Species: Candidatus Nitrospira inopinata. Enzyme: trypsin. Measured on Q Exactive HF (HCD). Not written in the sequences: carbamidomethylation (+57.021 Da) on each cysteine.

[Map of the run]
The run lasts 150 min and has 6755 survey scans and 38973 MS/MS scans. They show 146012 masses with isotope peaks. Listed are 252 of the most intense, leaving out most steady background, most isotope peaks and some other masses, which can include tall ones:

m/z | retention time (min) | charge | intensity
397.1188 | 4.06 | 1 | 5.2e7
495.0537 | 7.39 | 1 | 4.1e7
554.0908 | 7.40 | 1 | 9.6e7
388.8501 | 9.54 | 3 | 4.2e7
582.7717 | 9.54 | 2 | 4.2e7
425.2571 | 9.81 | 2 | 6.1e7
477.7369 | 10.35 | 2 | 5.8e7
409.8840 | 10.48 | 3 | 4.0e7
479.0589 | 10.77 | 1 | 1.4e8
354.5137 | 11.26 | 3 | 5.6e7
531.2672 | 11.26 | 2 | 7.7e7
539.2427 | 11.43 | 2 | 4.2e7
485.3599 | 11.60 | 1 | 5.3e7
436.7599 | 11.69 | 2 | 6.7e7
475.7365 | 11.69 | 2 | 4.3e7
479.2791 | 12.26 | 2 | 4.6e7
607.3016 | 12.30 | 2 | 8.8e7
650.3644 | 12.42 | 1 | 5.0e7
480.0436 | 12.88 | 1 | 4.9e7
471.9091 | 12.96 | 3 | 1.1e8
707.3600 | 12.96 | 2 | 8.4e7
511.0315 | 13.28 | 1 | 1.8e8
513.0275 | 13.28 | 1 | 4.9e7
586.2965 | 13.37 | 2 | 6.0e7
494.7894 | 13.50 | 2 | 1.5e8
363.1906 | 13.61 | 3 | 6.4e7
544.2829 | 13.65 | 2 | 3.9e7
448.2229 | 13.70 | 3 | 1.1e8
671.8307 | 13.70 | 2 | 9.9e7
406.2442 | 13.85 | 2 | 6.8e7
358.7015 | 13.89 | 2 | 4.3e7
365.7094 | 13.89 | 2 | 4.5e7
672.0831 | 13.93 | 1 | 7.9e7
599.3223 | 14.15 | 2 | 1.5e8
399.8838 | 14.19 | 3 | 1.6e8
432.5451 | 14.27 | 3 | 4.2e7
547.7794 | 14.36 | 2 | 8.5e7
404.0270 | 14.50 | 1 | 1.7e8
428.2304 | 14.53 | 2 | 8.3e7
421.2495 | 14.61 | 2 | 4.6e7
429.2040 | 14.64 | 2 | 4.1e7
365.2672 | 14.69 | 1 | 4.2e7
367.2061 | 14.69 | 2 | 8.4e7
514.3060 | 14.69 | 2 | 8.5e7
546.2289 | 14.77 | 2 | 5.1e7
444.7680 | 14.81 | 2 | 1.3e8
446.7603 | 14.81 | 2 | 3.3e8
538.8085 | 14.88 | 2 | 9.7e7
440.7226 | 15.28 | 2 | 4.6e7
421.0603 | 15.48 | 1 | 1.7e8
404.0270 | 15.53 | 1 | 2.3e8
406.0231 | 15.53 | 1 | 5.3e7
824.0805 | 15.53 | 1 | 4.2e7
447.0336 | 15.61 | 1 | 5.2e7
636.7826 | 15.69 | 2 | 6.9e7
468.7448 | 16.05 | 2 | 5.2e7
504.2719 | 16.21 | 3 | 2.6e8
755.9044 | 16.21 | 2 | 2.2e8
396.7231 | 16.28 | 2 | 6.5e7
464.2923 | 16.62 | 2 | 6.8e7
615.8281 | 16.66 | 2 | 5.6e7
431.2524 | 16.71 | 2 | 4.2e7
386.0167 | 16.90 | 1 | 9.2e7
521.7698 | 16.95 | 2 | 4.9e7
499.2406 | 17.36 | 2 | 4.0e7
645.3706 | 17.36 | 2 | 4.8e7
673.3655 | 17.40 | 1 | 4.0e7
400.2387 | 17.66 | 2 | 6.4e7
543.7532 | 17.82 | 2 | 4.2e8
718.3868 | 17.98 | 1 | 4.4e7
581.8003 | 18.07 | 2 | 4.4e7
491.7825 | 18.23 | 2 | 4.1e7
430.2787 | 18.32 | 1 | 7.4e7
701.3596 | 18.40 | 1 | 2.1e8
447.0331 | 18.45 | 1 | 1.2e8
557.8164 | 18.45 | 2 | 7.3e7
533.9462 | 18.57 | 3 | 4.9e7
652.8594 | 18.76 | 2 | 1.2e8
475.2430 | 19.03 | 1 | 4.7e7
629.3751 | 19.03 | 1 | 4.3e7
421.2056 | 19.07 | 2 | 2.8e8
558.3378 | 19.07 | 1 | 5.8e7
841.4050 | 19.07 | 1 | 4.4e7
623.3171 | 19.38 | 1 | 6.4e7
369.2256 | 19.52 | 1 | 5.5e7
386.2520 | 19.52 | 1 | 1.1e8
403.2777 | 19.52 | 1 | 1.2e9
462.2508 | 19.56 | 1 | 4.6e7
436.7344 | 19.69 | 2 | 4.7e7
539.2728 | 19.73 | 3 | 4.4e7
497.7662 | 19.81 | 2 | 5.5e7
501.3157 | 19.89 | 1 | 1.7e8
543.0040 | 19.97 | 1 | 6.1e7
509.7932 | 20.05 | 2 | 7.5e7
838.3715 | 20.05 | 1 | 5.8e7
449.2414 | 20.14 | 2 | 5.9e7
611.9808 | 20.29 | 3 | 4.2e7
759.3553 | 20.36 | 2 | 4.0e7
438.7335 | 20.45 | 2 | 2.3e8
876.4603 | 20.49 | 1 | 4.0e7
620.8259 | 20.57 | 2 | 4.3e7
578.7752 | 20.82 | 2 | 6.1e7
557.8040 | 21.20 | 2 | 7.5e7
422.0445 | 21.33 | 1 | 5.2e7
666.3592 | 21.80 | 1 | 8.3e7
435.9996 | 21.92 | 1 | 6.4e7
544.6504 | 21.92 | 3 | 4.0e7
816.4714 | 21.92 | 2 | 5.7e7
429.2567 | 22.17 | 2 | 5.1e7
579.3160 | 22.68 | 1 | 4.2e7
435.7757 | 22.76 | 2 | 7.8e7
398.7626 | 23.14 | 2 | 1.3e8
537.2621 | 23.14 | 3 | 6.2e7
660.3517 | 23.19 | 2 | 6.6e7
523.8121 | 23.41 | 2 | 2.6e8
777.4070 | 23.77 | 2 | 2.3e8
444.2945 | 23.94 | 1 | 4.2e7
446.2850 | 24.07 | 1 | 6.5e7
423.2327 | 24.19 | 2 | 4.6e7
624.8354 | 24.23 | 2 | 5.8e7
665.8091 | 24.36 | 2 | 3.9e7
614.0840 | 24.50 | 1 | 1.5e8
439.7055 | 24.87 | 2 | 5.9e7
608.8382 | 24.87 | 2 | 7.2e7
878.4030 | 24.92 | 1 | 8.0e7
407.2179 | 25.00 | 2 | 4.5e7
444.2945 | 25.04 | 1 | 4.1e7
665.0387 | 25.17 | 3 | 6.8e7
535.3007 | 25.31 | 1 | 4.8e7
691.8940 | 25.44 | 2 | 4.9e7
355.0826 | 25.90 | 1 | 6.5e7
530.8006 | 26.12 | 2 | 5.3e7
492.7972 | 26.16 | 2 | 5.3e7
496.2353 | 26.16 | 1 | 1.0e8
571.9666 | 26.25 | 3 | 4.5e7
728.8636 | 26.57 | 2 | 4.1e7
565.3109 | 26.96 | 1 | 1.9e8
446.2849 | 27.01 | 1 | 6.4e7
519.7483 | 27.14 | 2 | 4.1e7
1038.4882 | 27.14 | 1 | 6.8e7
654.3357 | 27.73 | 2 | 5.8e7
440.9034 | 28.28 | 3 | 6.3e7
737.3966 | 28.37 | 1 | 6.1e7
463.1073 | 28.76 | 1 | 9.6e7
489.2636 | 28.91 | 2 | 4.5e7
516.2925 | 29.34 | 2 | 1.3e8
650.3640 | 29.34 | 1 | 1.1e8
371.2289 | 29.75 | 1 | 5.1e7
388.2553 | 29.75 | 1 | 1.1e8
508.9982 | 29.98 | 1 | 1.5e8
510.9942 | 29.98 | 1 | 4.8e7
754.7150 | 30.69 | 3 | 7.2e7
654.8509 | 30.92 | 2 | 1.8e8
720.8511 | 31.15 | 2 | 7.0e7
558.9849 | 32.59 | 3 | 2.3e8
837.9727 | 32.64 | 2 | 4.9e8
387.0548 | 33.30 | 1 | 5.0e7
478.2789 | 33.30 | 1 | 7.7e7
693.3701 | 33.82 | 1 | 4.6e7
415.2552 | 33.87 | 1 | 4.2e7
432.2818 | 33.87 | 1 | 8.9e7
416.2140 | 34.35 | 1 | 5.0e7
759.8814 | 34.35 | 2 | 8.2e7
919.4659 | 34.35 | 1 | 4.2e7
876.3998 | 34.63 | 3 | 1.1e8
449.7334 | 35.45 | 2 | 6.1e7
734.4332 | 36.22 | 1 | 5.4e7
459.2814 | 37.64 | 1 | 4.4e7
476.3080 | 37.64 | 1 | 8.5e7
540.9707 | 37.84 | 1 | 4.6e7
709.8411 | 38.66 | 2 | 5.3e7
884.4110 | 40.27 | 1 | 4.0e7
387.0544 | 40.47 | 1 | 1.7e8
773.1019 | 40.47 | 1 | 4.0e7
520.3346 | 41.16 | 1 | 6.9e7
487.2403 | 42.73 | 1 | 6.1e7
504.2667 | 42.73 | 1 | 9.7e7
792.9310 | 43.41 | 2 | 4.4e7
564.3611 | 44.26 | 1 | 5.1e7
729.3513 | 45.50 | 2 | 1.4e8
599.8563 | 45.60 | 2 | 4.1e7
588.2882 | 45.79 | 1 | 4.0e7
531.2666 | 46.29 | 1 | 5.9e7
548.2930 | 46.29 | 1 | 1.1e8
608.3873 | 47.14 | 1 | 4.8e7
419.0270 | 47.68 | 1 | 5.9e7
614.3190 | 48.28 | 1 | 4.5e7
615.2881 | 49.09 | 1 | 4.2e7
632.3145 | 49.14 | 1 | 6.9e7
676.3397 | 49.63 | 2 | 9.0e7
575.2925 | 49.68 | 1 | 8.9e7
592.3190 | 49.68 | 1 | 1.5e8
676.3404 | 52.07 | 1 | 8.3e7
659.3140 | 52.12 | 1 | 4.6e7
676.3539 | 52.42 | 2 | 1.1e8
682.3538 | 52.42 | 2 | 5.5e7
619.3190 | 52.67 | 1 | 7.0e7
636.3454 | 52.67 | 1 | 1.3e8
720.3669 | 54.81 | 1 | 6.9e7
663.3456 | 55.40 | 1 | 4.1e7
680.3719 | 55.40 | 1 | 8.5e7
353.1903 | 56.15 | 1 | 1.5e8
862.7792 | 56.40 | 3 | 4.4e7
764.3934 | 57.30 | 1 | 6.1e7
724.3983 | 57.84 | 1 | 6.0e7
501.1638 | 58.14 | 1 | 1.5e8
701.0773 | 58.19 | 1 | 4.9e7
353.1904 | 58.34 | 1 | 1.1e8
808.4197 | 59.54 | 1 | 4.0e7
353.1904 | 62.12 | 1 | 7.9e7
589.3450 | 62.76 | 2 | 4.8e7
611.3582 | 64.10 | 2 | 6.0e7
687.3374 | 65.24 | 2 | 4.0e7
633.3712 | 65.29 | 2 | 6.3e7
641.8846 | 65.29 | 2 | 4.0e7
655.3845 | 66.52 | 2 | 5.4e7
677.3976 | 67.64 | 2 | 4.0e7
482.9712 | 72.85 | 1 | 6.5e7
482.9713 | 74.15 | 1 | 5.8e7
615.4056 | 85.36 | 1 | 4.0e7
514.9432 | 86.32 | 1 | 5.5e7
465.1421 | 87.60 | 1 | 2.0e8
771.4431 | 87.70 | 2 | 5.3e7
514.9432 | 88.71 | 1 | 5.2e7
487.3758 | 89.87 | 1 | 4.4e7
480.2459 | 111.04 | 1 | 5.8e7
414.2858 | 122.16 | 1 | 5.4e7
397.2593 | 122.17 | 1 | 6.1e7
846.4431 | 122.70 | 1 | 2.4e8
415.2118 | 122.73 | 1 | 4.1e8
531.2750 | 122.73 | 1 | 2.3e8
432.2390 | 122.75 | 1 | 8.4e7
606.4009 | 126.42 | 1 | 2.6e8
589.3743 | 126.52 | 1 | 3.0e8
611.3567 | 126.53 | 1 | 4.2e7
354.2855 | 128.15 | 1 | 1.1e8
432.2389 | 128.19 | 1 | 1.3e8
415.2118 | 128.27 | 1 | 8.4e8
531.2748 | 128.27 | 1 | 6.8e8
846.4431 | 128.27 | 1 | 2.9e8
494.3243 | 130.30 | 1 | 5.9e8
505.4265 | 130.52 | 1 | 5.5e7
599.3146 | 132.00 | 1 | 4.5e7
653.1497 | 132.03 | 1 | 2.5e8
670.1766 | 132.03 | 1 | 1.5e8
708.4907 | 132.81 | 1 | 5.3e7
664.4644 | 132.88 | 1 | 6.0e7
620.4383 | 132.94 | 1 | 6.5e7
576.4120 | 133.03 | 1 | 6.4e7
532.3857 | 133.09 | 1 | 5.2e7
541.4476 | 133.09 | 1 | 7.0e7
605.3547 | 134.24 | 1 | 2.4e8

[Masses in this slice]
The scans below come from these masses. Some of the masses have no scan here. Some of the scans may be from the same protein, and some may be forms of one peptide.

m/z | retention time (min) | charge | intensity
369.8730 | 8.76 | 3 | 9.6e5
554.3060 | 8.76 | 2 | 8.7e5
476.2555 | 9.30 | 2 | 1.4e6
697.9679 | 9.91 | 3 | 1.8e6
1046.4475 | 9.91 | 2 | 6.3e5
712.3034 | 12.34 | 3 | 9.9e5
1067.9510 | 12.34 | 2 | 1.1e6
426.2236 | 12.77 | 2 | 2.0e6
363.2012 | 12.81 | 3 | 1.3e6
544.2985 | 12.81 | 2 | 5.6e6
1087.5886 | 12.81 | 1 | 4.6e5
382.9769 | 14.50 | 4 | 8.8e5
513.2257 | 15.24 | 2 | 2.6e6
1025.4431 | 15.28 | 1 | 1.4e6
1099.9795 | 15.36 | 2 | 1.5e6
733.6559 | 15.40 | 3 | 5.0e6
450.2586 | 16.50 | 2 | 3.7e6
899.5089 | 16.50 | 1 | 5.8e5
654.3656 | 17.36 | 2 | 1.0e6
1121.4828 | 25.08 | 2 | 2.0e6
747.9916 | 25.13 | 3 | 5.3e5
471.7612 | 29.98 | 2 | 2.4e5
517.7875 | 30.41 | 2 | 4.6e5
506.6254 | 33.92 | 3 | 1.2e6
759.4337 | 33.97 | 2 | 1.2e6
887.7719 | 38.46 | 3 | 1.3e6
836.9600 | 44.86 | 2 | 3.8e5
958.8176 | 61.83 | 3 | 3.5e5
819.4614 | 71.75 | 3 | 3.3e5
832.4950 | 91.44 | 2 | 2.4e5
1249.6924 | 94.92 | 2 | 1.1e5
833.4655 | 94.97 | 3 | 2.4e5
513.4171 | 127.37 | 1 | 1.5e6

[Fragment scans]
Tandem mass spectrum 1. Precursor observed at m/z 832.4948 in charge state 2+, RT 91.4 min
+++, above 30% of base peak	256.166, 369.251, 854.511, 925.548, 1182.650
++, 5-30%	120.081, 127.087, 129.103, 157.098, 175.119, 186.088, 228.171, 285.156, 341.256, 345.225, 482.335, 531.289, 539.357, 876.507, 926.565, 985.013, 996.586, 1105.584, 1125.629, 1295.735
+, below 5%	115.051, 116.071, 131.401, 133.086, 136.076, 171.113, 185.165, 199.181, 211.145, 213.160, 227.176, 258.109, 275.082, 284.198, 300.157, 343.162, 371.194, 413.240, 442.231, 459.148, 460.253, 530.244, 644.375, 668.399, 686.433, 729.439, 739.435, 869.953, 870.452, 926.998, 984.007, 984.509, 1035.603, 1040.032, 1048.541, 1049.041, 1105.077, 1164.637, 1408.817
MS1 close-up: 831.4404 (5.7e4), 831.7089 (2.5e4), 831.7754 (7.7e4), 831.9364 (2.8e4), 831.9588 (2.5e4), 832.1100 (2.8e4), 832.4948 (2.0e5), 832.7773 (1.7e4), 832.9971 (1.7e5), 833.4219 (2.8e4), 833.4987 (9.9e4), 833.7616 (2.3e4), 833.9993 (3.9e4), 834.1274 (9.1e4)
Best match: (carb)-LVLIGEAAPLIADAVR
Match confidence: good, 90%
Explained peaks:
256.166  b2
1182.650  y12
369.251  b3
854.511  y8
925.548  y9
996.586  y10
157.098  b1
482.335  b4
1295.735  y13
345.225  y3
1125.629  y11
175.119  y1
129.103  a1
539.357  b5
228.171  a2
341.256  a3
531.289  y5
199.181  internal LI-28
668.399  b6
213.160  internal VL
227.176  internal LI
413.240  internal LIGE
258.109  internal GEA
1408.817  y14
300.157  internal IGE
185.165  internal VL-28
284.198  internal LIG
371.194  internal IGEA
460.253  y4
211.145  internal PL
171.113  internal IG
1164.637  y12-18
644.375  y6
739.435  b7

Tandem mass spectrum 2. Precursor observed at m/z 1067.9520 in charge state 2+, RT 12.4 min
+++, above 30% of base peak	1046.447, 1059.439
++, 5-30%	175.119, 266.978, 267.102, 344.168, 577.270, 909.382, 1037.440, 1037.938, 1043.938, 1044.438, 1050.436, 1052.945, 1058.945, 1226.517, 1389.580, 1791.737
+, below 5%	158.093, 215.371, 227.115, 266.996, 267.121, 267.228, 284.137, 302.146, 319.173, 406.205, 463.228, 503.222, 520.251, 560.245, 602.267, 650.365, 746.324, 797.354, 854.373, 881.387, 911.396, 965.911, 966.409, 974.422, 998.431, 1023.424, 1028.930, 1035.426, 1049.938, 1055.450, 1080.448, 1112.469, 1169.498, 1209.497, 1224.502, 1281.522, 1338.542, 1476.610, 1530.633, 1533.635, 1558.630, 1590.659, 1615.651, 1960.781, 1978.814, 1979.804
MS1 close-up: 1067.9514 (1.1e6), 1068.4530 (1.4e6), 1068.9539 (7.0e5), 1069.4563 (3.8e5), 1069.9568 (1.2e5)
Best match: (carb)-GSRGGSGGSYGGGGSGGGYGGGSGSR
Match confidence: good, 85%
Explained peaks:
1059.439  precursor-17^2
1058.945  precursor-18^2
175.119  y1
1226.517  y16
344.168  b3
577.270  y7
1791.737  y23
1037.440  y13-18
909.382  b10
1389.580  y17
966.409  b11
1169.498  y15
911.396  y11
560.245  y7-17
1112.469  y14
1590.659  y20
854.373  y10
1558.630  b19
1055.450  y13
797.354  y9
520.251  y6
998.431  y12
302.146  y3-17
1476.610  y18
1960.781  b25
746.324  b9
1533.635  y19
1530.633  a19
881.387  a10
1615.651  b20
319.173  y3
463.228  y5
1209.497  y16-17
503.222  y6-17
1023.424  b12
1224.502  b15
965.911  y24-17^2
1080.448  b13
158.093  y1-17
602.267  b7
1338.542  b17
1281.522  b16
406.205  y4
974.422  y24^2

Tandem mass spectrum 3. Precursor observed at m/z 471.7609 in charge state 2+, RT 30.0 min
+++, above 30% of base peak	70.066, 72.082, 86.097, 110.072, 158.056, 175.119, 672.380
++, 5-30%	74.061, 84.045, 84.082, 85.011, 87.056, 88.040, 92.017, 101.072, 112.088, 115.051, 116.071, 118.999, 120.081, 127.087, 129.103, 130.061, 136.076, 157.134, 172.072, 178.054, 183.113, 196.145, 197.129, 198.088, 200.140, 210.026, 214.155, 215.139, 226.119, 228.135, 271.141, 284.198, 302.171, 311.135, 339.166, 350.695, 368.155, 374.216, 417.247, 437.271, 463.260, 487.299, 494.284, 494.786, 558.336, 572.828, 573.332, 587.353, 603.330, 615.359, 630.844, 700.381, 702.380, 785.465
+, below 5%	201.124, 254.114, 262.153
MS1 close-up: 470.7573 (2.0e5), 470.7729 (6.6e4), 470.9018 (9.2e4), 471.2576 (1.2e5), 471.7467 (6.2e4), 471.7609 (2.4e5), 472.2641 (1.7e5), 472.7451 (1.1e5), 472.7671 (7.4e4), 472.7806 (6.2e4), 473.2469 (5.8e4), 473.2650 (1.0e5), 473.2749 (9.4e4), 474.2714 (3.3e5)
Best match: (carb)-NIGGALAQR
Match confidence: fair, 80%
Explained peaks:
86.097  imm. L/I
672.380  y7
158.056  b1
175.119  y1
615.359  y6
87.056  imm. N
84.045  imm. Q-17
374.216  y3
487.299  y4
785.465  y8
228.135  internal IGG
271.141  b2
101.072  imm. Q
130.061  a1
368.155  b4-17
311.135  b3-17
558.336  y5
112.088  imm. R-17
254.114  b2-17

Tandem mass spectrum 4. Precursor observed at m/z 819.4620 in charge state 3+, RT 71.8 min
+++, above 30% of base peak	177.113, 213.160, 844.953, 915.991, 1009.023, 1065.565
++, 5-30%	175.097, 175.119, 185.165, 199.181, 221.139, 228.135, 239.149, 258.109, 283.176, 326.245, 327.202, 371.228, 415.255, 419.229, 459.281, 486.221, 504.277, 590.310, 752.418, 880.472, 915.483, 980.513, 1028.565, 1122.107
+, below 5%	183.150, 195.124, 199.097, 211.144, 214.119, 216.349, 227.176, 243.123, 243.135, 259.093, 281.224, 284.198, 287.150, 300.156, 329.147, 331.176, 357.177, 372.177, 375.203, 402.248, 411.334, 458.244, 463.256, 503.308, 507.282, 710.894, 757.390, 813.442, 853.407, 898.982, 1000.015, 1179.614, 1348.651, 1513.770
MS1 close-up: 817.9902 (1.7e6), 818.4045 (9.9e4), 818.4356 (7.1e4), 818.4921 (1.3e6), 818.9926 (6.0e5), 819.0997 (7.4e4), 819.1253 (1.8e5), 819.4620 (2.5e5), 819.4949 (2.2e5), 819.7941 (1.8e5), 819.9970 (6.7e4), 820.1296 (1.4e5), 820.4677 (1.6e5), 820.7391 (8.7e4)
Best match: LVLIGEAAPLIADAVRGYESIER at M+1
Match confidence: firm, 99%
Explained peaks:
1009.023  y19^2
213.160  b2
844.953  y15^2
1065.565  y20^2
915.991  y17^2
326.245  b3
880.472  y16^2
185.165  a2
1122.107  y21^2
590.310  y10^2
199.181  internal LI-28
980.513  y18^2
175.119  y1
258.109  internal GEA
504.277  y4
227.176  internal LI
1179.614  y10
211.144  internal PL
183.150  internal PL-28
357.177  internal ADAV
243.135  internal IE
284.198  internal LIG
1348.651  y12-17
853.407  y7
300.156  internal IGE
329.147  internal GEAA
813.442  precursor-17^3
1000.015  y19-18^2

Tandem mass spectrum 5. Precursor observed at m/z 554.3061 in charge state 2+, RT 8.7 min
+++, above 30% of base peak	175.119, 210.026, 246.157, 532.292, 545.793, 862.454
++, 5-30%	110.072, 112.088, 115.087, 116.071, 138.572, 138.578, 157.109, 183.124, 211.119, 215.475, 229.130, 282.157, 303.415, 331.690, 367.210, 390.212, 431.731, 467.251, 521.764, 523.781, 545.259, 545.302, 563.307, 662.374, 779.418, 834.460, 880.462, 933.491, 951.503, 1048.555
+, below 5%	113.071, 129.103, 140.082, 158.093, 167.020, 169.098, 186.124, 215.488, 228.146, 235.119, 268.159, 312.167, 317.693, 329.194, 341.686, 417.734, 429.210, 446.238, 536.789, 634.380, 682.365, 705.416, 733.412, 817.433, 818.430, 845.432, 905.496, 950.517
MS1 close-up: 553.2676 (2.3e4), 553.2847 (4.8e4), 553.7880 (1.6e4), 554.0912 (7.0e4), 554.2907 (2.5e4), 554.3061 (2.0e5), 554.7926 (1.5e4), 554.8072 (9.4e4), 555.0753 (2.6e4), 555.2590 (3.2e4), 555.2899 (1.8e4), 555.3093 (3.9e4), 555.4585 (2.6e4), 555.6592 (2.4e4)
Best match: RATPHVAEAR
Match confidence: firm, 99%
Explained peaks:
246.157  y2
545.793  precursor-17^2
175.119  y1
862.454  b8
431.731  b8^2
282.157  b5^2
545.302  y5
951.503  y9
834.460  a8
779.418  y7
157.109  y1-18
331.690  b6^2
563.307  b5
662.374  b6
467.251  b9^2
112.088  imm. R-17
390.212  y7^2
211.119  b2-17
880.462  y8
229.130  y2-17
367.210  b7^2
933.491  b9
110.072  imm. H
158.093  y1-17
228.146  b2
733.412  b7
341.686  y6^2
905.496  a9
329.194  b3
845.432  b8-17
235.119  internal PH
634.380  a6
446.238  y4
705.416  a7
429.210  y4-17
312.167  b3-17
682.365  y6

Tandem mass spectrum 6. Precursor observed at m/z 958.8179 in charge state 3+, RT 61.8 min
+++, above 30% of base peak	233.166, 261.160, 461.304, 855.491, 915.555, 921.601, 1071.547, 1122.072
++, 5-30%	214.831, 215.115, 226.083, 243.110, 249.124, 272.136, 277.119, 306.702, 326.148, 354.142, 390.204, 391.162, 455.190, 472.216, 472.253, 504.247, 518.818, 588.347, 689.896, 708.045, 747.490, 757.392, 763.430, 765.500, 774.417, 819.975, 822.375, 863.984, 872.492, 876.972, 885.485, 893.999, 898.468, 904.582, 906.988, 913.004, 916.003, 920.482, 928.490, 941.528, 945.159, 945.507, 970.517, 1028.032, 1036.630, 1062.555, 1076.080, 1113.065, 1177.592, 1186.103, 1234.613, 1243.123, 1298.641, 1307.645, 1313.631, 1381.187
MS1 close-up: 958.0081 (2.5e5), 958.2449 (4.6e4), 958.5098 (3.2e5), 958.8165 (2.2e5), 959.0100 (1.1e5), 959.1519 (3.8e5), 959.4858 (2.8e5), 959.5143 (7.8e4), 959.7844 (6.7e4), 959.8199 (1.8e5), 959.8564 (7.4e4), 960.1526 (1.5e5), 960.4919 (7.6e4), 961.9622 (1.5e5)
Best match: IFENQTSDDDALFNLDDPLVAPLRR
Match confidence: firm, 99%
Explained peaks:
921.601  y8
461.304  y8^2
233.166  a2
1122.072  y20^2
1071.547  y19^2
855.491  y15^2
261.160  b2
1243.123  y22^2
215.115  internal NQ-28
970.517  y17^2
913.004  y16^2
1036.630  y9
1307.645  y23^2
1177.592  y21-17^2
1028.032  y18^2
763.430  y13^2
277.119  internal FE
518.818  y9^2
1298.641  y23-18^2
1234.613  y22-17^2
243.110  internal NQ
249.124  internal FE-28
1186.103  y21^2
390.204  b3
1381.187  y24^2
306.702  y5^2
391.162  internal FEN
689.896  y12^2
904.582  y8-17
504.247  b4
819.975  y14^2
1113.065  y20-18^2

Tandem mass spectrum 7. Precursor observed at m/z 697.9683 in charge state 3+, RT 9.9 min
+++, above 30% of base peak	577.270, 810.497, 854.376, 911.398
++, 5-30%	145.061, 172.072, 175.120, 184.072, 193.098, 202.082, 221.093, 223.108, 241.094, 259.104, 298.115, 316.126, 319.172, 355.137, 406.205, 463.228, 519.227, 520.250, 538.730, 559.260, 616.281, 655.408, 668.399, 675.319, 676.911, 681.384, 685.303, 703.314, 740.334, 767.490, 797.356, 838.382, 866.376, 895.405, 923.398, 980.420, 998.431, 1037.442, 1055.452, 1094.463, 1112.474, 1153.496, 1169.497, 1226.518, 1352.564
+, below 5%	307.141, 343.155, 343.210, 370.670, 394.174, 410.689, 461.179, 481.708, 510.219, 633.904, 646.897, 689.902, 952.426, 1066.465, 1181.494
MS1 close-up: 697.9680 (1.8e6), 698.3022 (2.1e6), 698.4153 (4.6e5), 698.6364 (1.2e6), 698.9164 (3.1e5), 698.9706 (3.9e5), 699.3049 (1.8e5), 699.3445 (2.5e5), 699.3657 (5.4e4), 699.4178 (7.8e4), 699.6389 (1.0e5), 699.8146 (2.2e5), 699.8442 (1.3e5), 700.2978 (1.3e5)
Relative to scan 2, this peptide measures about 43.01 Da lighter. Recurring here: scan 2's y9, y10, y11, y12, y13, y14, y15 and y16. Shifted by that mass: that scan's b7 to 559.260, b9 to 703.314, b10 to 866.376, b11 to 923.398, b12 to 980.420.
Best match: GSRGGSGGSYGGGGSGGGYGGGSGSR
Match confidence: firm, 99%
Explained peaks:
577.270  y7
911.398  y11
854.376  y10
703.314  b9
797.356  y9
520.250  y6
740.334  y8
838.382  a10
923.398  b11
866.376  b10
998.431  y12
980.420  b12
1226.518  y16
1037.442  b13
1055.452  y13
685.303  b9-18
1094.463  b14
463.228  y5
616.281  b8
675.319  a9
1112.474  y14
1169.497  y15
895.405  a11
1352.564  b18
319.172  y3
1153.496  a15
193.098  internal YG-28
259.104  internal GGSG
406.205  y4
175.120  y1
559.260  b7
145.061  b2
519.227  b13^2
184.072  internal GGS-18
221.093  internal YG
202.082  internal GGS
172.072  internal GGG
538.730  b14-18^2
952.426  a12
1181.494  b15
1066.465  a14
481.708  b12-18^2
510.219  b13-18^2
343.155  b9-18^2
370.670  y8^2

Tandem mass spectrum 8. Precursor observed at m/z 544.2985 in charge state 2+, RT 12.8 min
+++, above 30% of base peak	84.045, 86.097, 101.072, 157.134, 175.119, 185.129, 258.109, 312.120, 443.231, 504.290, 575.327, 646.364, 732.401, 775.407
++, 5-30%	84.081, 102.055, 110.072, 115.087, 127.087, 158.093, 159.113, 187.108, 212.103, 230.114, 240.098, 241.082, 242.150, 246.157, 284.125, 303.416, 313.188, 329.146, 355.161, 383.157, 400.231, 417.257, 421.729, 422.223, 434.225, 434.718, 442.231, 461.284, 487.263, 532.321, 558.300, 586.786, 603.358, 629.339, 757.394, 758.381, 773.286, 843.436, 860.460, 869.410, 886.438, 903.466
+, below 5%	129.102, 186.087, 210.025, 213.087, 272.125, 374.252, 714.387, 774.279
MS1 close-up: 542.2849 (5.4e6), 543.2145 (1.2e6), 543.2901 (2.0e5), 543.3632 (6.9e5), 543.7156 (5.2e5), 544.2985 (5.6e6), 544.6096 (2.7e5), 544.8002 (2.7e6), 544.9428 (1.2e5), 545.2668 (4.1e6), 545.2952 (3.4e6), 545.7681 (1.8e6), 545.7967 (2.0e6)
Best match: ALQEAASK(carb)AR
Match confidence: good, 90%
Explained peaks:
157.134  a2
101.072  imm. Q
646.364  y6
775.407  y7
575.327  y5
443.231  y8-18^2
504.290  y4
86.097  imm. L/I
185.129  b2
175.119  y1
84.045  imm. E-18
258.109  internal QE
313.188  b3
903.466  y8
886.438  y8-17
246.157  y2
242.150  internal LQ
758.381  y7-17
487.263  y4-17
230.114  internal AAS
417.257  y3
329.146  internal QEA
240.098  internal QE-18
558.300  y5-17
629.339  y6-17
442.231  b4
158.093  y1-17
102.055  imm. E
400.231  y3-17
212.103  internal AAS-18
757.394  y7-18
272.125  internal EAA

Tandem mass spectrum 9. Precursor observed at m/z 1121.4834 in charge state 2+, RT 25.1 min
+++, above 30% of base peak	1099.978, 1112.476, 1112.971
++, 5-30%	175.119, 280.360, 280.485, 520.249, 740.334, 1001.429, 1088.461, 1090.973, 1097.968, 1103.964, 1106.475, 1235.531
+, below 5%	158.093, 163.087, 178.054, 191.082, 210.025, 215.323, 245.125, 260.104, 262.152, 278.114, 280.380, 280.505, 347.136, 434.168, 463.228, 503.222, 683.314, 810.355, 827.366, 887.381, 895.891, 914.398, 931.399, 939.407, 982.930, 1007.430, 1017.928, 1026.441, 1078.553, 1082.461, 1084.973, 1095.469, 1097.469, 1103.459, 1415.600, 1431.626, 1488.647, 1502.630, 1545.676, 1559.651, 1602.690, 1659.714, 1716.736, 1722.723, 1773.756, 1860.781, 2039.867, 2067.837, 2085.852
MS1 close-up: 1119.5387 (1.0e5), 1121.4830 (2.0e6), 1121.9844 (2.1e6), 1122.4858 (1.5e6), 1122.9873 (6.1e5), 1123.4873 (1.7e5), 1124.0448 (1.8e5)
Best match: (carb)-FSSSGGGGGGGRFSSSSGYGGGSSR
Match confidence: good, 90%
Explained peaks:
1112.971  precursor-17^2
1112.476  precursor-18^2
175.119  y1
1088.461  y12
520.249  y6
1235.531  y13
740.334  y8
1001.429  y11
827.366  y9
914.398  y10
503.222  y6-17
1773.756  y21-17
163.087  a1
191.082  b1
895.891  y21^2
1026.441  y24^2
1007.430  b12
1488.647  y16-17
463.228  y5
347.136  b3-18
245.125  y2-17
262.152  y2
1722.723  b19
982.930  y23^2
1602.690  y18-17
1545.676  y17-17
158.093  y1-17
1017.928  y24-17^2
1659.714  y19-17
1716.736  y20-17
1502.630  b17
1431.626  y15-17
1415.600  b16
887.381  y21-17^2
1860.781  y22-17
278.114  b2
683.314  y7
939.407  y22^2
434.168  b4-18
2067.837  b24
1559.651  b18
260.104  b2-18

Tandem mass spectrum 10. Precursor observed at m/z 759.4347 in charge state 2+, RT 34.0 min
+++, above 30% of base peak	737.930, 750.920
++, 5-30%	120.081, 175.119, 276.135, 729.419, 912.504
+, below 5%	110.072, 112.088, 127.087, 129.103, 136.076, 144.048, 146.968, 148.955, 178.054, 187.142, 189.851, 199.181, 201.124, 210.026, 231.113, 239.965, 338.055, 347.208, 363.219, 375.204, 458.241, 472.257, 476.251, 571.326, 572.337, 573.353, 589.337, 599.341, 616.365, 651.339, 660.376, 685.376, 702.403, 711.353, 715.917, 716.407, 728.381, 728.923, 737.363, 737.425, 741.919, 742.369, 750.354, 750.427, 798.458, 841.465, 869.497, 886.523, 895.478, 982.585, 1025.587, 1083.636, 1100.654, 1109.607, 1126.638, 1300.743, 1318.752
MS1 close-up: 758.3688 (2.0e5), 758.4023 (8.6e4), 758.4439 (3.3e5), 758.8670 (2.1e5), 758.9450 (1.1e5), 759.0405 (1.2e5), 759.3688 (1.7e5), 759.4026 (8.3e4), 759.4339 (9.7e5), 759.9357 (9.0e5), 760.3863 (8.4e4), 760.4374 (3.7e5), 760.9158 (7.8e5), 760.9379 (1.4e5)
Best match: AGFVTLALEK(carb)NRR
Match confidence: good, 90%
Explained peaks:
750.920  precursor-17^2
175.119  y1
276.135  b3
120.081  imm. F
912.504  y7-17
1126.638  y9-17
347.208  a4
458.241  b5-18
841.465  y6-17
1025.587  y8-17
728.381  y5-17
476.251  b5
571.326  b6-18
375.204  b4
660.376  b7
112.088  imm. R-17
750.427  precursor-18^2
572.337  y9^2
589.337  b6
599.341  y4-17
616.365  y4

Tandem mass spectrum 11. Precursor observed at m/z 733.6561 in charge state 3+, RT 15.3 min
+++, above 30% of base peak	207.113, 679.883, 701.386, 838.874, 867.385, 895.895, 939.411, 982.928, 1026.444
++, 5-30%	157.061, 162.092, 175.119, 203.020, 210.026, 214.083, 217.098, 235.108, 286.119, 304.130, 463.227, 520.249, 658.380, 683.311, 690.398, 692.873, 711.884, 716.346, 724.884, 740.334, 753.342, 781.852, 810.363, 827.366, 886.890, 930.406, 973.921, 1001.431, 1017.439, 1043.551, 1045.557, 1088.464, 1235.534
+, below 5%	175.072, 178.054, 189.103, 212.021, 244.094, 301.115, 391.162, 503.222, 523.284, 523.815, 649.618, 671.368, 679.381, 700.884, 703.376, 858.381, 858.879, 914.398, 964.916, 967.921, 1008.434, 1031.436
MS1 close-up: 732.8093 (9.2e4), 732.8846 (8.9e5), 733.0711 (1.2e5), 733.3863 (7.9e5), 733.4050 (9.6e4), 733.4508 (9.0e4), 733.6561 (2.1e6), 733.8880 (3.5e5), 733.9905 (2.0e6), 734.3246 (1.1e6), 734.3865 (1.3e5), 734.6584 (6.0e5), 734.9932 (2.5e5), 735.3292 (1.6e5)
Against scan 9, the neutral mass is about 43.01 Da lighter. Recurring here: that scan's y10, y11, y12, y13, y21^2, y22^2, y23^2 and y24^2. Shifted by that mass: that scan's b2 to 235.108.
Best match: FSSSGGGGGGGRFSSSSGYGGGSSR
Match confidence: firm, 99%
Explained peaks:
895.895  y21^2
982.928  y23^2
939.411  y22^2
867.385  y20^2
1026.444  y24^2
838.874  y19^2
207.113  a2
810.363  y18^2
520.249  y6
235.108  b2
217.098  b2-18
781.852  y17^2
304.130  b3-18
740.334  y8
973.921  y23-18^2
827.366  y9
175.119  y1
930.406  y22-18^2
753.342  y16^2
1017.439  y24-18^2
683.311  y7
463.227  y5
157.061  internal SS-18
886.890  y21-18^2
1088.464  y12
1001.431  y11
1235.534  y13
914.398  y10
175.072  internal SS
858.879  y20-17^2
391.162  b4-18
858.381  y20-18^2
503.222  y6-17

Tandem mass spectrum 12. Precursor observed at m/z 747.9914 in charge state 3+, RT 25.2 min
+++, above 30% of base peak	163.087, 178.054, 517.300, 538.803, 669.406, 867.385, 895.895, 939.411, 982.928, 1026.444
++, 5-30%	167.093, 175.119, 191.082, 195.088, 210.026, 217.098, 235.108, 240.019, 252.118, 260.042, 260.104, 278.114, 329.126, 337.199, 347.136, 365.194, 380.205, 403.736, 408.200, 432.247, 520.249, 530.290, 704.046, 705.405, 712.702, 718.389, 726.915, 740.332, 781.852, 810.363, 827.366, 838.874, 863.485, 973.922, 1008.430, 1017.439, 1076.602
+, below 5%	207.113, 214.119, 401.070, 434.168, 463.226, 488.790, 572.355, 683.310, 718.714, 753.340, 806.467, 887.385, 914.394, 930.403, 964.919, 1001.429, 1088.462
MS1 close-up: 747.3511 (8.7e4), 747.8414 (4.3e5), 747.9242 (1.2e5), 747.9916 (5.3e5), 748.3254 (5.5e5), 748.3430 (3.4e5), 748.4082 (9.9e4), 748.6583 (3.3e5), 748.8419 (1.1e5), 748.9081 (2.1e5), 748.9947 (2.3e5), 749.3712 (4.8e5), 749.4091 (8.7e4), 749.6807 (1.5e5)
Same neutral mass as scan 9, in a different charge state and at about the same time. The peaks in common include scan 9's y9, y10, y11, y12, y21^2, y22^2, y23^2 and y24^2.
Best match: (carb)-FSSSGGGGGGGRFSSSSGYGGGSSR
Match confidence: good, 85%
Explained peaks:
895.895  y21^2
1026.444  y24^2
939.411  y22^2
867.385  y20^2
163.087  a1
982.928  y23^2
838.874  y19^2
191.082  b1
520.249  y6
810.363  y18^2
175.119  y1
347.136  b3-18
260.104  b2-18
740.332  y8
278.114  b2
781.852  y17^2
252.118  y6-17^2
827.366  y9
235.108  internal FS
973.922  y23-18^2
1017.439  y24-18^2
217.098  internal FS-18
683.310  y7
753.340  y16^2
463.226  y5
1001.429  y11
434.168  b4-18
887.385  y21-17^2
930.403  y22-18^2
914.394  y10
207.113  internal FS-28
1088.462  y12

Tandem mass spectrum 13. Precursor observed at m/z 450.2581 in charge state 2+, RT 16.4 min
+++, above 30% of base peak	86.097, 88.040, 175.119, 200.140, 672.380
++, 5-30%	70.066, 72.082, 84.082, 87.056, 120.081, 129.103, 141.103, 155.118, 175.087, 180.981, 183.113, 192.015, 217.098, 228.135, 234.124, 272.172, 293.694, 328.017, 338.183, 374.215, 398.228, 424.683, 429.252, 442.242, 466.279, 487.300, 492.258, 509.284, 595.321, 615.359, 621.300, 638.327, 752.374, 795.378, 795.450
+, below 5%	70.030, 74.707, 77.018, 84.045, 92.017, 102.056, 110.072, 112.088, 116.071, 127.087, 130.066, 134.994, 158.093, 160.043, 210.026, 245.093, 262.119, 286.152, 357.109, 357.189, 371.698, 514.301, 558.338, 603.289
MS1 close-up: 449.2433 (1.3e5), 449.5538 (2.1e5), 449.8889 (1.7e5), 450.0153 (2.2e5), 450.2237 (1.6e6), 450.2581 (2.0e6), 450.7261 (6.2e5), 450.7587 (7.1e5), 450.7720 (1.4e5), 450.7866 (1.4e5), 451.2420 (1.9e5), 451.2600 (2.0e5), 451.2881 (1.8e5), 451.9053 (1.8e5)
Best match: NIGGALAQR
Match confidence: firm, 99%
Explained peaks:
200.140  a2
672.380  y7
86.097  imm. L/I
175.119  y1
228.135  b2
87.056  a1
615.359  y6
374.215  y3
487.300  y4
286.152  y2-17
112.088  imm. R-17
158.093  y1-17
558.338  y5
357.189  y3-17
84.045  imm. Q-17

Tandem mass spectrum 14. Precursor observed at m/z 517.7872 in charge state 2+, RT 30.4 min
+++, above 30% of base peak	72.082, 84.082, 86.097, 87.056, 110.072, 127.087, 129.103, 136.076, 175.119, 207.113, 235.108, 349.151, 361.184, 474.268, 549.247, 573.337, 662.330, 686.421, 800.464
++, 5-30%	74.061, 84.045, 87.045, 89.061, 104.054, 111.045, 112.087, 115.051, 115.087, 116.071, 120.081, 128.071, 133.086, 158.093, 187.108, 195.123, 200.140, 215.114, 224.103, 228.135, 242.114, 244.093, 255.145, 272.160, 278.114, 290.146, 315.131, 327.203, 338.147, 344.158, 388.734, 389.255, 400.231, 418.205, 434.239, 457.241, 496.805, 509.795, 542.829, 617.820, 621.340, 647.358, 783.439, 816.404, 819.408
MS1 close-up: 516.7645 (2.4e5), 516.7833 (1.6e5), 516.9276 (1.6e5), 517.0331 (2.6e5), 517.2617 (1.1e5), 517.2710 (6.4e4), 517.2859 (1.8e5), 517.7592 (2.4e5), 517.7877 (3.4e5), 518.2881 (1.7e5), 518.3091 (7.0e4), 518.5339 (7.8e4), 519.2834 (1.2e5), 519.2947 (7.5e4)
Best match: SGVFAGIIDR
Match confidence: tentative, 50%
Explained peaks:
175.119  y1
86.097  imm. L/I
573.337  y5
474.268  y9^2
72.082  imm. V
120.081  imm. F
112.087  imm. R-17
158.093  y1-17
290.146  y2

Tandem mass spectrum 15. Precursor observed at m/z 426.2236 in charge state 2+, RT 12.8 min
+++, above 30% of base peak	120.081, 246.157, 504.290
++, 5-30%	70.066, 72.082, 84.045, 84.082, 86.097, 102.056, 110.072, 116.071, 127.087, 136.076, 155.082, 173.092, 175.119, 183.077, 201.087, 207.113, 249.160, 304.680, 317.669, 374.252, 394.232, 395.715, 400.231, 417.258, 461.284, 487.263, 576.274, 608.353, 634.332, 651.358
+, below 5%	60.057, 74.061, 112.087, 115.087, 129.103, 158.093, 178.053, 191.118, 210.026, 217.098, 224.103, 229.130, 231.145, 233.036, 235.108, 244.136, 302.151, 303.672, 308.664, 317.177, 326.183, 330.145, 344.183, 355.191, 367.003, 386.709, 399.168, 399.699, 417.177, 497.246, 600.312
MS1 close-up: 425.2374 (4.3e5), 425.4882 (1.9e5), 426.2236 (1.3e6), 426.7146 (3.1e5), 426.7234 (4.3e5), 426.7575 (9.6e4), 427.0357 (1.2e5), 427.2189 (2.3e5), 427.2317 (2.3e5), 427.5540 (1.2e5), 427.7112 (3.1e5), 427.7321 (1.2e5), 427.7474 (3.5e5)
Best match: EAFSK(carb)AR
Match confidence: good, 90%
Explained peaks:
120.081  imm. F
246.157  y2
504.290  y4
487.263  y4-17
173.092  a2
175.119  y1
651.358  y5
183.077  b2-18
400.231  y3-17
417.258  y3
201.087  b2
207.113  internal FS-28
102.056  a1
634.332  y5-17
317.669  y5-17^2
84.045  imm. E-18
330.145  b3-18
326.183  y5^2
235.108  internal FS
158.093  y1-17
229.130  y2-17
244.136  y4-17^2
417.177  b4-18
217.098  internal FS-18
317.177  y5-18^2
112.087  imm. R-17

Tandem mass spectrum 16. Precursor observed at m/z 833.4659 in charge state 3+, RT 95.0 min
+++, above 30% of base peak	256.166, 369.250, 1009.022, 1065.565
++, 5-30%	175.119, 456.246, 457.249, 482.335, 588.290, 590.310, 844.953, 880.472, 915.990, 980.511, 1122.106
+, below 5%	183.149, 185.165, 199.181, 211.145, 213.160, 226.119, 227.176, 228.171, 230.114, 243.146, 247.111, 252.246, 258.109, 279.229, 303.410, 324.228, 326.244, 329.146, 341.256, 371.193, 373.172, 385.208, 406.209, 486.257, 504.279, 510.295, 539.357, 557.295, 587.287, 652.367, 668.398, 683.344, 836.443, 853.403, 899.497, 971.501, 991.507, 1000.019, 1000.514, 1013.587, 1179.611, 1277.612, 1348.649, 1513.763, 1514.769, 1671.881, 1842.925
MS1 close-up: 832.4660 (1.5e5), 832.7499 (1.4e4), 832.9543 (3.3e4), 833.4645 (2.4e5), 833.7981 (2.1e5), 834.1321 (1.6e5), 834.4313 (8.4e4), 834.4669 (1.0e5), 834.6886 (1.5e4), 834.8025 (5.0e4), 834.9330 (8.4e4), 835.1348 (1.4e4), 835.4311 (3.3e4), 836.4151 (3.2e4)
Compared with scan 1, the neutral mass is about 834.40 Da heavier. Recurring here: scan 1's b2, b3, b4, b5, b6 and y1. Shifted by that mass: that scan's y3 to 1179.611 (y10 here).
Best match: (carb)-LVLIGEAAPLIADAVRGYESIER
Match confidence: good, 90%
Explained peaks:
1009.022  y19^2
256.166  b2
369.250  b3
1065.565  y20^2
915.990  y17^2
844.953  y15^2
880.472  y16^2
980.511  y18^2
590.310  y10^2
1122.106  y21^2
482.335  b4
175.119  y1
504.279  y4
258.109  internal GEA
1000.514  y19-17^2
228.171  a2
539.357  b5
213.160  internal VL
1348.649  y12-17
199.181  internal LI-28
341.256  a3
853.403  y7
1000.019  y19-18^2
1179.611  y10
971.501  y18-18^2
1671.881  y15-17
185.165  internal VL-28
1277.612  y11-17
371.193  internal IGEA
510.295  internal PLIAD
227.176  internal LI
836.443  y15-17^2
326.244  internal VLI
211.145  internal PL
329.146  internal GEAA
324.228  internal PLI
683.344  y12^2
183.149  internal PL-28
668.398  b6

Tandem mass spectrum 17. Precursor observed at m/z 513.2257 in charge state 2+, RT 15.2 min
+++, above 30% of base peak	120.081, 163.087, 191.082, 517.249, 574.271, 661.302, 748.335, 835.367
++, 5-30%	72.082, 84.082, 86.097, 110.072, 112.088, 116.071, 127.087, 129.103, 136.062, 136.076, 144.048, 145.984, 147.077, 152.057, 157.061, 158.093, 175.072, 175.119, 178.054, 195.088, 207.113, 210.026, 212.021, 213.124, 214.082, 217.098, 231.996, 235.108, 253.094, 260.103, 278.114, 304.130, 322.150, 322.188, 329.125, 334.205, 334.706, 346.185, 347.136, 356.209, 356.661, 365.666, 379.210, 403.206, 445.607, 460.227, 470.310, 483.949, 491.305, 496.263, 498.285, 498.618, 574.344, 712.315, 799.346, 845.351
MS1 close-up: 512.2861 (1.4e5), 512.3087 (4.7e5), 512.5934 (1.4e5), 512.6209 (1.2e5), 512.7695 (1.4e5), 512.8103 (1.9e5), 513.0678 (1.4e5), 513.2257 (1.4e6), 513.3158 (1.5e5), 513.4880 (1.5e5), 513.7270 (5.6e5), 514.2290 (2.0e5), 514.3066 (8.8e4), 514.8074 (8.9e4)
Against scan 9, the neutral mass is about 1216.52 Da lighter. The peaks in common include scan 9's b1, b2 and y1.
Best match: (carb)-FSSSGGGGGGGR
Match confidence: good, 90%
Explained peaks:
163.087  a1
574.271  y8
120.081  imm. F
191.082  b1
661.302  y9
835.367  y11
748.335  y10
517.249  y7
175.119  y1
260.103  b2-18
460.227  y6
347.136  b3-18
278.114  b2
403.206  y5
157.061  internal SS-18
346.185  y4
175.072  internal SS
158.093  y1-17
147.077  internal SS-28
112.088  imm. R-17
322.150  y9-18^2
365.666  y10-18^2

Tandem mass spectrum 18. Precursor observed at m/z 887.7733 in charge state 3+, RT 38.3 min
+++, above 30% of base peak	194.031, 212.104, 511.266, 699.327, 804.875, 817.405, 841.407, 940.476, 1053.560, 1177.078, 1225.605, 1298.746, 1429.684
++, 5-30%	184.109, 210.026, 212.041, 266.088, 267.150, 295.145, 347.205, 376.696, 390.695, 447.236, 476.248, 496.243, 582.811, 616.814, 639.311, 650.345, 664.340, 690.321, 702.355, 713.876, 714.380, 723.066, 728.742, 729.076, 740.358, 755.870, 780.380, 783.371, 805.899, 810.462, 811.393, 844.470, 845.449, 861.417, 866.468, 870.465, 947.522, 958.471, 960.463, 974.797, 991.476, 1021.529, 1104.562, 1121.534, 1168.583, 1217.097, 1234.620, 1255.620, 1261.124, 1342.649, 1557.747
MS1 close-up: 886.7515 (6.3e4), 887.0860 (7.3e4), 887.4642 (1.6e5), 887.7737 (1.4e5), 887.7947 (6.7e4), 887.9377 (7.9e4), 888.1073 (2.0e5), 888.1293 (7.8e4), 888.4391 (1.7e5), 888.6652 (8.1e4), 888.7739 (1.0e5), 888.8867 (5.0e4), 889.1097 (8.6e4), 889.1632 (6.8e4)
Best match: (carb)-PAPPYREHLQSSSDLVTTYEATR
Match confidence: fair, 80%
Explained peaks:
841.407  y7
1225.605  y21^2
940.476  y8
1177.078  y20^2
212.104  b2
817.405  y21^3
804.875  b14^2
1429.684  y13
1053.560  y9
1168.583  y10
740.358  y6
1255.620  y11
1342.649  y12
991.476  b8
496.243  b8^2
616.814  b10^2
639.311  y5
1217.097  y21-17^2
1104.562  b9
861.417  b15^2
960.463  y17-17^2
347.205  y3
476.248  y4
1557.747  y14
184.109  a2
1261.124  y22^2
780.380  internal PPYREH

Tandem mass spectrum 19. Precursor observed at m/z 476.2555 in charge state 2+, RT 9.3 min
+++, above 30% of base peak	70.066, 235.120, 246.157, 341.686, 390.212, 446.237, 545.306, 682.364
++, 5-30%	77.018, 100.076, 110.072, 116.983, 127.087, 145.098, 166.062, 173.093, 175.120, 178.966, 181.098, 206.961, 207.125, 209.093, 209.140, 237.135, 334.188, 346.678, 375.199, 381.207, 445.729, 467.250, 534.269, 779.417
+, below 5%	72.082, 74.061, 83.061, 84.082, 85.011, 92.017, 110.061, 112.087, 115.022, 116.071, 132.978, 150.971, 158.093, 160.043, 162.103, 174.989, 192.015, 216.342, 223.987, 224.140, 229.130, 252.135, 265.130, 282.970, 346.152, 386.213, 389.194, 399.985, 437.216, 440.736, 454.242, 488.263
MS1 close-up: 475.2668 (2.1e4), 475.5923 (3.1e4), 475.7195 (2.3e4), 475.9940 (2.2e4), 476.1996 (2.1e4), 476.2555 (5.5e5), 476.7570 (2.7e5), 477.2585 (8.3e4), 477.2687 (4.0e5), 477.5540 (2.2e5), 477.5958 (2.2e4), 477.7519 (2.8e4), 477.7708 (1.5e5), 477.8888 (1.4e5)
Against scan 5, this peptide measures about 156.10 Da lighter. Recurring here: that scan's y1, y2, y4, y5, y6, y6^2, y7 and y7^2. Moved by the same mass: scan 5's b3 to 173.093 (b2 here).
Best match: ATPHVAEAR
Match confidence: firm, 99%
Explained peaks:
341.686  y6^2
390.212  y7^2
545.306  y5
235.120  internal PH
246.157  y2
446.237  y4
70.066  imm. P
682.364  y6
779.417  y7
145.098  a2
467.250  precursor-18^2
110.072  imm. H
207.125  internal PH-28
173.093  b2
175.120  y1
237.135  internal HV
334.188  internal PHV
209.140  internal HV-28
381.207  y7-18^2
375.199  y3
534.269  internal PHVAE
158.093  y1-17
229.130  y2-17
437.216  internal HVAE
74.061  imm. T
72.082  imm. V
112.087  imm. R-17
252.135  b3-18
488.263  b5-18
440.736  y8^2

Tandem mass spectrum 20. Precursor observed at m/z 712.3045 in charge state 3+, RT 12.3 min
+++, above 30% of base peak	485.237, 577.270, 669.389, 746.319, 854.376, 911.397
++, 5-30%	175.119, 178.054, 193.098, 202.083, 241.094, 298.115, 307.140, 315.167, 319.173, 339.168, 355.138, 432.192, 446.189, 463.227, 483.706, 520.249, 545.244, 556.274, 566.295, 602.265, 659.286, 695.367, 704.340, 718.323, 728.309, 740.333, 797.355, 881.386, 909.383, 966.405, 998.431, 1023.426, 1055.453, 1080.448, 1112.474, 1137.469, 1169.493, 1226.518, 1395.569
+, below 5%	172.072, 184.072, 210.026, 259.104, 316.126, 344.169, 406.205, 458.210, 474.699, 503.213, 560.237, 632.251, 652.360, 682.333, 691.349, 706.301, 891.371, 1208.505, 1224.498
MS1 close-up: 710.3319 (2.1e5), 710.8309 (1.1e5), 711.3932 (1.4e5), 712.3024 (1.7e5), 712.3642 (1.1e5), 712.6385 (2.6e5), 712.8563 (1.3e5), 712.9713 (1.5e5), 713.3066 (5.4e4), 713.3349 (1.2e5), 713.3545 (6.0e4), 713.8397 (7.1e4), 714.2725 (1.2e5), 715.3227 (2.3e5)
Same neutral mass as scan 2, in a different charge state and at about the same time. Shared peaks include scan 2's y9, y10, y11, y12, y13, y14, y15 and y16.
Best match: (carb)-GSRGGSGGSYGGGGSGGGYGGGSGSR
Match confidence: good, 90%
Explained peaks:
577.270  y7
911.397  y11
746.319  b9
854.376  y10
909.383  b10
797.355  y9
520.249  y6
728.309  b9-18
966.405  b11
740.333  y8
881.386  a10
998.431  y12
1226.518  y16
659.286  b8
1023.426  b12
175.119  y1
1055.453  y13
1080.448  b13
463.227  y5
1169.493  y15
1137.469  b14
1395.569  b18
718.323  a9
1112.474  y14
483.706  b11^2
446.189  b10-18^2
545.244  b6
602.265  b7
319.173  y3
202.083  internal GGS
474.699  b11-18^2
259.104  internal GGSG
1208.505  y16-18
406.205  y4
458.210  b5
344.169  b3
891.371  b10-18
184.072  internal GGS-18
1224.498  b15
706.301  precursor-18^3
172.072  internal GGG

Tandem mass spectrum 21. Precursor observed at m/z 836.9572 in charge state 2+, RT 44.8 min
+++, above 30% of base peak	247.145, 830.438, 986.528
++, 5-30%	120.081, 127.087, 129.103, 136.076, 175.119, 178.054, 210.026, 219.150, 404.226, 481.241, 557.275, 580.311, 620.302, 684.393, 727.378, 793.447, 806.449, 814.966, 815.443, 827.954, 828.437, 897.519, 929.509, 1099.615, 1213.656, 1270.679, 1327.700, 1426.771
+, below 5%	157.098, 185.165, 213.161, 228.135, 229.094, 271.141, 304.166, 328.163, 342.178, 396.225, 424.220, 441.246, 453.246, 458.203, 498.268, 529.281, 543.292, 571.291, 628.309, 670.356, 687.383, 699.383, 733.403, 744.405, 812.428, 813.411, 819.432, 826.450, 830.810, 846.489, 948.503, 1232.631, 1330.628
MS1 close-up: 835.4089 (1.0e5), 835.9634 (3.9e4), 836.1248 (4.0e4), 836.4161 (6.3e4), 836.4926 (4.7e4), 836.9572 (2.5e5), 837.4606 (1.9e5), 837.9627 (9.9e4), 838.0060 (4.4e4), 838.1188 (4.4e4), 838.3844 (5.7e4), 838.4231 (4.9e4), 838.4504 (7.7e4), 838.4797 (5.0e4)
Best match: VFVGGNLGVPLSEAASR
Match confidence: firm, 99%
Explained peaks:
830.438  y8
986.528  y10
247.145  b2
1327.700  y14
219.150  a2
175.119  y1
120.081  imm. F
1099.615  y11
827.954  precursor-18^2
828.437  precursor-17^2
929.509  y9
1426.771  y15
129.103  internal VG-28
1270.679  y13
727.378  b8-17
404.226  y4
1213.656  y12
557.275  b6-17
620.302  y6
813.411  y8-17
342.178  internal GGNL
229.094  internal GGN
328.163  internal VGGN
670.356  b7-17
687.383  b7
812.428  y8-18
304.166  internal FVG
228.135  internal NL
826.450  b9-17
157.098  internal VG
744.405  b8

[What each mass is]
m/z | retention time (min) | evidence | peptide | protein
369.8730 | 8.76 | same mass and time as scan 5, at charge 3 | RATPHVAEAR | avaIR
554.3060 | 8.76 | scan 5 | RATPHVAEAR | avaIR
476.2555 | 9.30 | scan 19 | ATPHVAEAR | avaIR
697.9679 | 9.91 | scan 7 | GSRGGSGGSYGGGGSGGGYGGGSGSR | KRT9 of Homo sapiens (or a close relative), a contaminant
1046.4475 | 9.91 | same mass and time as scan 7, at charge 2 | GSRGGSGGSYGGGGSGGGYGGGSGSR | KRT9 of Homo sapiens (or a close relative), a contaminant
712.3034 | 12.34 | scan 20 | (carb)-GSRGGSGGSYGGGGSGGGYGGGSGSR | KRT9 of Homo sapiens (or a close relative), a contaminant
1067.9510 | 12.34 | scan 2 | (carb)-GSRGGSGGSYGGGGSGGGYGGGSGSR | KRT9 of Homo sapiens (or a close relative), a contaminant
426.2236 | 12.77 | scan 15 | EAFSK(carb)AR | avaIR
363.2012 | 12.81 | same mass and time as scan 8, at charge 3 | ALQEAASK(carb)AR | avaIR
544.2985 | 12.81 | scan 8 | ALQEAASK(carb)AR | avaIR
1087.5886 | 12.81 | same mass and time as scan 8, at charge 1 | ALQEAASK(carb)AR | avaIR
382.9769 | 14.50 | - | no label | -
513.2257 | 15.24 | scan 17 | (carb)-FSSSGGGGGGGR | KRT9 of Homo sapiens (or a close relative), a contaminant
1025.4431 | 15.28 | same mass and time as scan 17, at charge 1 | (carb)-FSSSGGGGGGGR | KRT9 of Homo sapiens (or a close relative), a contaminant
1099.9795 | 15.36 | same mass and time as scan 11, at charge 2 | FSSSGGGGGGGRFSSSSGYGGGSSR | KRT9 of Homo sapiens (or a close relative), a contaminant
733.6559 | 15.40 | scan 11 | FSSSGGGGGGGRFSSSSGYGGGSSR | KRT9 of Homo sapiens (or a close relative), a contaminant
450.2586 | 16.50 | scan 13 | NIGGALAQR | avaIR
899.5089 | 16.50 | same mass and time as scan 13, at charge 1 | NIGGALAQR | avaIR
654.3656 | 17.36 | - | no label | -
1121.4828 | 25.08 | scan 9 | (carb)-FSSSGGGGGGGRFSSSSGYGGGSSR | KRT9 of Homo sapiens (or a close relative), a contaminant
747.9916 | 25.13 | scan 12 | (carb)-FSSSGGGGGGGRFSSSSGYGGGSSR | KRT9 of Homo sapiens (or a close relative), a contaminant
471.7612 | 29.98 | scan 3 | (carb)-NIGGALAQR (uncertain) | avaIR, if the peptide is right
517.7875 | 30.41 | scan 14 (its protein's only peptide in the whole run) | SGVFAGIIDR (uncertain) | Uncharacterized protein (A0A0S4KLW8), if the peptide is right (rests on one peptide)
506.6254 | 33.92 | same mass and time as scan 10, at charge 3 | AGFVTLALEK(carb)NRR | avaIR
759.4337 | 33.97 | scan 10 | AGFVTLALEK(carb)NRR | avaIR
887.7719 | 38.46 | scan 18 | (carb)-PAPPYREHLQSSSDLVTTYEATR (uncertain) | avaIR, if the peptide is right
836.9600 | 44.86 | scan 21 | VFVGGNLGVPLSEAASR | murD
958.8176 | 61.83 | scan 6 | IFENQTSDDDALFNLDDPLVAPLRR | murD
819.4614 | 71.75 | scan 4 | LVLIGEAAPLIADAVRGYESIER at M+1 | murD
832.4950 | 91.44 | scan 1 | (carb)-LVLIGEAAPLIADAVR | murD
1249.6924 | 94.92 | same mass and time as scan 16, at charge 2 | (carb)-LVLIGEAAPLIADAVRGYESIER | murD
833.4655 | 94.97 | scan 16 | (carb)-LVLIGEAAPLIADAVRGYESIER | murD
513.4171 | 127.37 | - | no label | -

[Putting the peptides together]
- Scans 1, 4, 6, 16 and 21: 4 peptides of UDP-N-acetylmuramoylalanine--D-glutamate ligase (murD, A0A0S4KQ41, Candidatus Nitrospira). These scans cover residues 143-159, 222-246 and 396-418 of its 470 residues.
- Scans 2, 7, 9, 11, 12, 17 and 20: 3 peptides of Keratin, type I cytoskeletal 9 (KRT9, P35527, Homo sapiens), a common contaminant. These scans cover residues 35-59 and 488-513 of its 623 residues.
- Scans 5, 8, 10, 13, 15 and 19: 6 peptides of Type-2 restriction enzyme AvaI (avaIR, A0A0S4KNL7, Candidatus Nitrospira). These scans cover residues 25-56, 131-139 and 261-267 of its 318 residues. Scans 3 and 18 may belong here too.